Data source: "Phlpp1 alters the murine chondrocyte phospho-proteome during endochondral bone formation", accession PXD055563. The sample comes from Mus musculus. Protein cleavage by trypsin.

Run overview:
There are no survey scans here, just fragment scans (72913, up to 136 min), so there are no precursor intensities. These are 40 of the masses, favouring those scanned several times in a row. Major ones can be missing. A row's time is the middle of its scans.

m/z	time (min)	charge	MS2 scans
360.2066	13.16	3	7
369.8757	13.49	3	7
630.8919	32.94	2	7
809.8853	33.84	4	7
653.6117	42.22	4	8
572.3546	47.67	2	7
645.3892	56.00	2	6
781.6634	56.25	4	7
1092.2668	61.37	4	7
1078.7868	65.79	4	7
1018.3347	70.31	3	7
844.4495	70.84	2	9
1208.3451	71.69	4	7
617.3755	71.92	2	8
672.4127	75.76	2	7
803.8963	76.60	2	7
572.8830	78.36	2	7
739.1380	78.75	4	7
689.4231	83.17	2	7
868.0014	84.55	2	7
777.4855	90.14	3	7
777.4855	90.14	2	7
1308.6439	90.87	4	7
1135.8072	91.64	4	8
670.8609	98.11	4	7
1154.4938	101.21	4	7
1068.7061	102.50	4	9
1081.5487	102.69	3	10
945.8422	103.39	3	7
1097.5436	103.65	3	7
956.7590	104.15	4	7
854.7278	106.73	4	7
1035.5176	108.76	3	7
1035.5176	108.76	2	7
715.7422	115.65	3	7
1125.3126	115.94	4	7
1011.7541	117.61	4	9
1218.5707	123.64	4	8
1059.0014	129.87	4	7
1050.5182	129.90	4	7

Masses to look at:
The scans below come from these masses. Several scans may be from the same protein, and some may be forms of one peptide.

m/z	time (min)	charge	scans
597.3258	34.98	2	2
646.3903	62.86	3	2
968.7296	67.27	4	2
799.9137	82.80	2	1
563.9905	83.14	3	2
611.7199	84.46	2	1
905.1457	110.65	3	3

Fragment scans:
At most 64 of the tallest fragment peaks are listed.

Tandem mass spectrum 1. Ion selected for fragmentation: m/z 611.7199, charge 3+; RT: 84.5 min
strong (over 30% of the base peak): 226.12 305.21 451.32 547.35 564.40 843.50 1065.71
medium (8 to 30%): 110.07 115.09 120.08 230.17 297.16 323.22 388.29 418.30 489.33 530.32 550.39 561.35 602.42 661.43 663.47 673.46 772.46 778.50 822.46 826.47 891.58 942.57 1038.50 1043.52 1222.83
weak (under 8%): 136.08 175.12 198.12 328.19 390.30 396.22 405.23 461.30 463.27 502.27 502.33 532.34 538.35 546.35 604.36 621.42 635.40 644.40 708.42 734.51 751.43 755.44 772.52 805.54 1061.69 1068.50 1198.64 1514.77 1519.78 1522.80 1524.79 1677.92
Fragment assignments:
mz,ion
198.12,int. PQ-CO
226.12,int. PQ
297.16,int. PQA
305.21,tag ion
328.19,int. VLD
396.22,int. PQAV
451.32,y1
463.27,b6-NH3^2+
530.32,b2-NH3
547.35,b2
564.40,y2
644.40,b3
663.47,y3
755.44,b4-NH3
772.46,b4
778.50,y4
826.47,b5-NH3
843.50,b5
891.58,y5
942.57,b6
1061.69,y7
Possible sequences:
  K[TMTpro]NPQAVLDVLK[TMTpro]	95%
  [TMTpro]-KNPQAVLDVLK[TMTpro]	5%
The fragments leave the site open.
Source protein: Serine/threonine-protein kinase PAK 2 (Pak2, Q8CIN4) (or a close relative)

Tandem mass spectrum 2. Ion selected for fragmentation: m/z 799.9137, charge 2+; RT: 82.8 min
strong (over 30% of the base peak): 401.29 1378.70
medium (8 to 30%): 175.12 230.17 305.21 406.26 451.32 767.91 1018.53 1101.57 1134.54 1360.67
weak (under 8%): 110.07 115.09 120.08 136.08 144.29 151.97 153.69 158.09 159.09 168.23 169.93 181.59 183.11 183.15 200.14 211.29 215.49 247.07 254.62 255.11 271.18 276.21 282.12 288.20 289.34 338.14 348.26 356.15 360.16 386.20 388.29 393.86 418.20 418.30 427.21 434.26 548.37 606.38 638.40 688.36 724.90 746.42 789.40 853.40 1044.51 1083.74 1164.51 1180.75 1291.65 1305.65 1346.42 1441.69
Fragment assignments:
mz,ion
158.09,y1-NH3
175.12,y1
271.18,y2-NH3
288.20,y2
305.21,tag ion
360.16,int. MDI
401.29,y3
406.26,a1
434.26,b1
688.36,b4-CH4SO
746.42,y6
767.91,prec-CH4SO^2+
789.40,b5-CH4SO
853.40,b5
1018.53,y9
1101.57,y10-CH4SO
1134.54,b8-CH4SO
Possible sequences:
  [TMTpro]-EM[Oxidation]GNTVMDIIR	99%
Source protein: CD82 antigen (Cd82, P40237)

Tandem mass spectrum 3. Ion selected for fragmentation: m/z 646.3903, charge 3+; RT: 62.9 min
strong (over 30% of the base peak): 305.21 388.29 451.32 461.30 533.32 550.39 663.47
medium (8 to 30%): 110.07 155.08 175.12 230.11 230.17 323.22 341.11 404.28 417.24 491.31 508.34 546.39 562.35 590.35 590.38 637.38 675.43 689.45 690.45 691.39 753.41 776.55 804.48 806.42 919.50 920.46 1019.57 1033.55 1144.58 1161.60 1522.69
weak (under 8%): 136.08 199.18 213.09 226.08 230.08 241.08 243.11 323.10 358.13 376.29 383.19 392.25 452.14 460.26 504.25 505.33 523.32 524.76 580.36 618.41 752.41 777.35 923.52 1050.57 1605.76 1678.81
Fragment assignments:
mz,ion
305.21,tag ion
358.13,int. DNQ
451.32,y1
460.26,b5^2+
546.39,b2
550.39,y2
663.47,y3
675.43,b3
691.39,int. K[TMTpro]EE
776.55,y4
804.48,b4
806.42,int. K[TMTpro]EED
919.50,b5
1033.55,b6
1144.58,b7-NH3
1161.60,b7
Possible sequences:
  IK[TMTpro]EEDNQLIVK[TMTpro]	99%
Source protein: CD82 antigen (Cd82, P40237)

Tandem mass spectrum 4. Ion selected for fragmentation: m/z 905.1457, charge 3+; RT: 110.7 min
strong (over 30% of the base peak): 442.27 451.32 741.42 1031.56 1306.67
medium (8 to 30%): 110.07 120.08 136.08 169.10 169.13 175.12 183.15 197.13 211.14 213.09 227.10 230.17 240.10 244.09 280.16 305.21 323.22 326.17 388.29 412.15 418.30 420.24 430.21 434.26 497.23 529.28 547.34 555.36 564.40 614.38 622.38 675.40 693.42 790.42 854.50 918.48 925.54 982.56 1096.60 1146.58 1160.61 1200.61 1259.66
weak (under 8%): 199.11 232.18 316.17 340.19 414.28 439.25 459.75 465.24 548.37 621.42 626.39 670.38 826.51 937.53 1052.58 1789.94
Fragment assignments:
mz,ion
120.08,Imm-F
136.08,Imm-Y
305.21,tag ion
434.26,b1
451.32,y1
547.34,b2
614.38,y2
675.40,b3
790.42,b4
918.48,b5
1031.56,b6
1160.61,b7
Possible sequences:
  [TMTpro]-ELQDQLEAEQYFSTLYK[TMTpro]	99%
Source protein: Rho-associated protein kinase 2 (Rock2, P70336) (or a close relative)

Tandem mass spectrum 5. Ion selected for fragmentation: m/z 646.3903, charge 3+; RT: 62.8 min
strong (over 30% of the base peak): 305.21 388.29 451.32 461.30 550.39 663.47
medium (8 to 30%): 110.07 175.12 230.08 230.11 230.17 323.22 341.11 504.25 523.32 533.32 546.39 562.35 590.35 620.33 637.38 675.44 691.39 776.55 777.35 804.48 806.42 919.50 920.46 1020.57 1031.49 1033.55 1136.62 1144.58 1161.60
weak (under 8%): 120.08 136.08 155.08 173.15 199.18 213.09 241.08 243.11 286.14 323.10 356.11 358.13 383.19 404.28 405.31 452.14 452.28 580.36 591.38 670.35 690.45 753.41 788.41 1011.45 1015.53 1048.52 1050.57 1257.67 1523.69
The same precursor as scan 3 and at about the same time. Recurring here: scan 3's b4, b5, b6, b7, y1, y2, y3 and y4.
Fragment assignments:
mz,ion
230.08,int. DN
243.11,int. NQ
305.21,tag ion
358.13,int. DNQ
451.32,y1
546.39,b2
550.39,y2
562.35,int. K[TMTpro]E
663.47,y3
675.44,b3
691.39,int. K[TMTpro]EE
776.55,y4
804.48,b4
806.42,int. K[TMTpro]EED
919.50,b5
1015.53,b6-H2O
1033.55,b6
1144.58,b7-NH3
1161.60,b7
1257.67,b8-NH3
Possible sequences:
  IK[TMTpro]EEDNQLIVK[TMTpro]	99%
Source protein: CD82 antigen (Cd82, P40237)

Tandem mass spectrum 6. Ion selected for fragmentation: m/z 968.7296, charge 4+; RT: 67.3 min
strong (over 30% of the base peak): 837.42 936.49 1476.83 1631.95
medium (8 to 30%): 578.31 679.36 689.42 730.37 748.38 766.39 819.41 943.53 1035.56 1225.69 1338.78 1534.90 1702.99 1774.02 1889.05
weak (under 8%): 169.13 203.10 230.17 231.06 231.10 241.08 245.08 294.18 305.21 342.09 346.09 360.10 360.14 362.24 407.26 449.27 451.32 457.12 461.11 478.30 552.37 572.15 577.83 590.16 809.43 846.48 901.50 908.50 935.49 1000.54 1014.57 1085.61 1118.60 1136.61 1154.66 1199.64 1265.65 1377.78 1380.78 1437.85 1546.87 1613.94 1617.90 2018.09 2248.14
Fragment assignments:
mz,ion
203.10,int. ET-CO
231.06,int. DD
231.10,int. ET
245.08,int. ED
294.18,int. PPV
305.21,tag ion
342.09,int. EDD-H2O
346.09,int. DDD
360.10,int. EDD
360.14,int. TEE
362.24,b1
407.26,int. PPVI
449.27,b2
451.32,y1
461.11,int. DDDD
478.30,int. PPVIA
552.37,y2
577.83,y7^2+
578.31,b3
679.36,b4
689.42,y3
748.38,b5-H2O
766.39,b5
809.43,a6
819.41,b6-H2O
837.42,b6
901.50,y5
908.50,a7
936.49,b7
1000.54,y16-H2O^2+
1035.56,b8
1118.60,b9-H2O
1136.61,b9
1154.66,y7
1225.69,y8
1265.65,b10
1338.78,y9
1437.85,y10
1534.90,y11
1613.94,y12-H2O
1631.95,y12
1702.99,y13
1774.02,y14
1889.05,y15
2018.09,y16
2248.14,y18
Possible sequences:
  [TMTpro]-GSETSAVVTEEDDDDEDAAPPVIAPRPDHTK[TMTpro]	99%
Source protein: Serine/threonine-protein kinase PAK 2 (Pak2, Q8CIN4)

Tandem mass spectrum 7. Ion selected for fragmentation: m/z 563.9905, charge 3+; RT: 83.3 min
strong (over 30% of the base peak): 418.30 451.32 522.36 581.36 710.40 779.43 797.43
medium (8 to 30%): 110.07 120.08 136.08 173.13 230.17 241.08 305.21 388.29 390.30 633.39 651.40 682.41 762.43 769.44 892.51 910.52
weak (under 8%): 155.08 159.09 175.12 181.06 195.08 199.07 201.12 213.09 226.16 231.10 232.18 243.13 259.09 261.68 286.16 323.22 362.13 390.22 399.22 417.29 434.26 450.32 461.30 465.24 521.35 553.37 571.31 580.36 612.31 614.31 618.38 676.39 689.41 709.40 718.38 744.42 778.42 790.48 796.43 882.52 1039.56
Fragment assignments:
mz,ion
136.08,Imm-Y
173.13,int. SI-CO
201.12,int. SI
226.16,y1^2+
231.10,int. EE-CO
241.08,int. EE-H2O
243.13,int. IE
259.09,int. EE
261.68,y2^2+
305.21,tag ion
390.30,a1
418.30,b1
451.32,y1
522.36,y2
553.37,a2
581.36,b2
633.39,y3-H2O
651.40,y3
682.41,a3
710.40,b3
762.43,y4-H2O
769.44,a4
779.43,b4-H2O
797.43,b4
882.52,a5
892.51,b5-H2O
910.52,b5
1039.56,b6
Possible sequences:
  [TMTpro]-IYESIEEAK[TMTpro]	99%
Source protein: Rho-associated protein kinase 2 (Rock2, P70336)

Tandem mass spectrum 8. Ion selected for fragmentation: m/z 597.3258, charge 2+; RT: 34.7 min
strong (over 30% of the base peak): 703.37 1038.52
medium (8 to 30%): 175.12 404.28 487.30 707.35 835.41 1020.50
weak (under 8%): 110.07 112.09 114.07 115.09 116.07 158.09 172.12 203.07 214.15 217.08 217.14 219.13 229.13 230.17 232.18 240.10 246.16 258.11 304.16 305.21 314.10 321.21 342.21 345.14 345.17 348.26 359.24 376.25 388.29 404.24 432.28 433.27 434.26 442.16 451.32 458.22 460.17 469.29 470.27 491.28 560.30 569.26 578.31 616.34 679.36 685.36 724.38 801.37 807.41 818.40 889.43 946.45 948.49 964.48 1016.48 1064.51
Fragment assignments:
mz,ion
112.09,Imm-R-NH3
158.09,y1-NH3
175.12,y1
229.13,y2-NH3
246.16,y2
305.21,tag ion
342.21,y3-NH3
345.14,int. SEQ
348.26,a1
359.24,y3
376.25,b1
458.22,int. SEQL
460.17,int. DSEQ
469.29,y4-H2O
470.27,y4-NH3
487.30,y4
491.28,b2
560.30,b3-H2O
578.31,b3
616.34,y5
679.36,a4
685.36,y6-H2O
703.37,y6
707.35,b4
801.37,y7-NH3
807.41,a5
818.40,y7
835.41,b5
948.49,b6
Possible sequences:
  [TMTpro]-ADSEQLAR	99%
Source protein: Rho-associated protein kinase 2 (Rock2, P70336)

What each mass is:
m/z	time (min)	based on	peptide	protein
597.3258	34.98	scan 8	[TMTpro]-ADSEQLAR	Rock2
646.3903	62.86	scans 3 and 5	IK[TMTpro]EEDNQLIVK[TMTpro]	Cd82
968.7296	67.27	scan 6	[TMTpro]-GSETSAVVTEEDDDDEDAAPPVIAPRPDHTK[TMTpro]	Pak2
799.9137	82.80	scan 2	[TMTpro]-EM[Oxidation]GNTVMDIIR	Cd82
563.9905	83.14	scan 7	[TMTpro]-IYESIEEAK[TMTpro]	Rock2
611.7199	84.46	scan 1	K[TMTpro]NPQAVLDVLK[TMTpro] (site uncertain)	Pak2 (or a close relative)
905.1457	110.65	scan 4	[TMTpro]-ELQDQLEAEQYFSTLYK[TMTpro]	Rock2 (or a close relative)

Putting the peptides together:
- Scans 1 and 6: 2 peptides of Serine/threonine-protein kinase PAK 2 (Pak2, Q8CIN4). These scans cover residues 118-128 and 161-191 of its 524 residues. 1 of the peptides could also come from a close relative.
- Scans 2, 3 and 5: 2 peptides of CD82 antigen (Cd82, P40237). These scans cover residues 116-126 and 179-189 of its 266 residues.
- Scans 4, 7 and 8: 3 peptides of Rho-associated protein kinase 2 (Rock2, P70336). These scans cover residues 721-729, 861-877 and 922-929 of its 1388 residues. 1 of the peptides could also come from a close relative.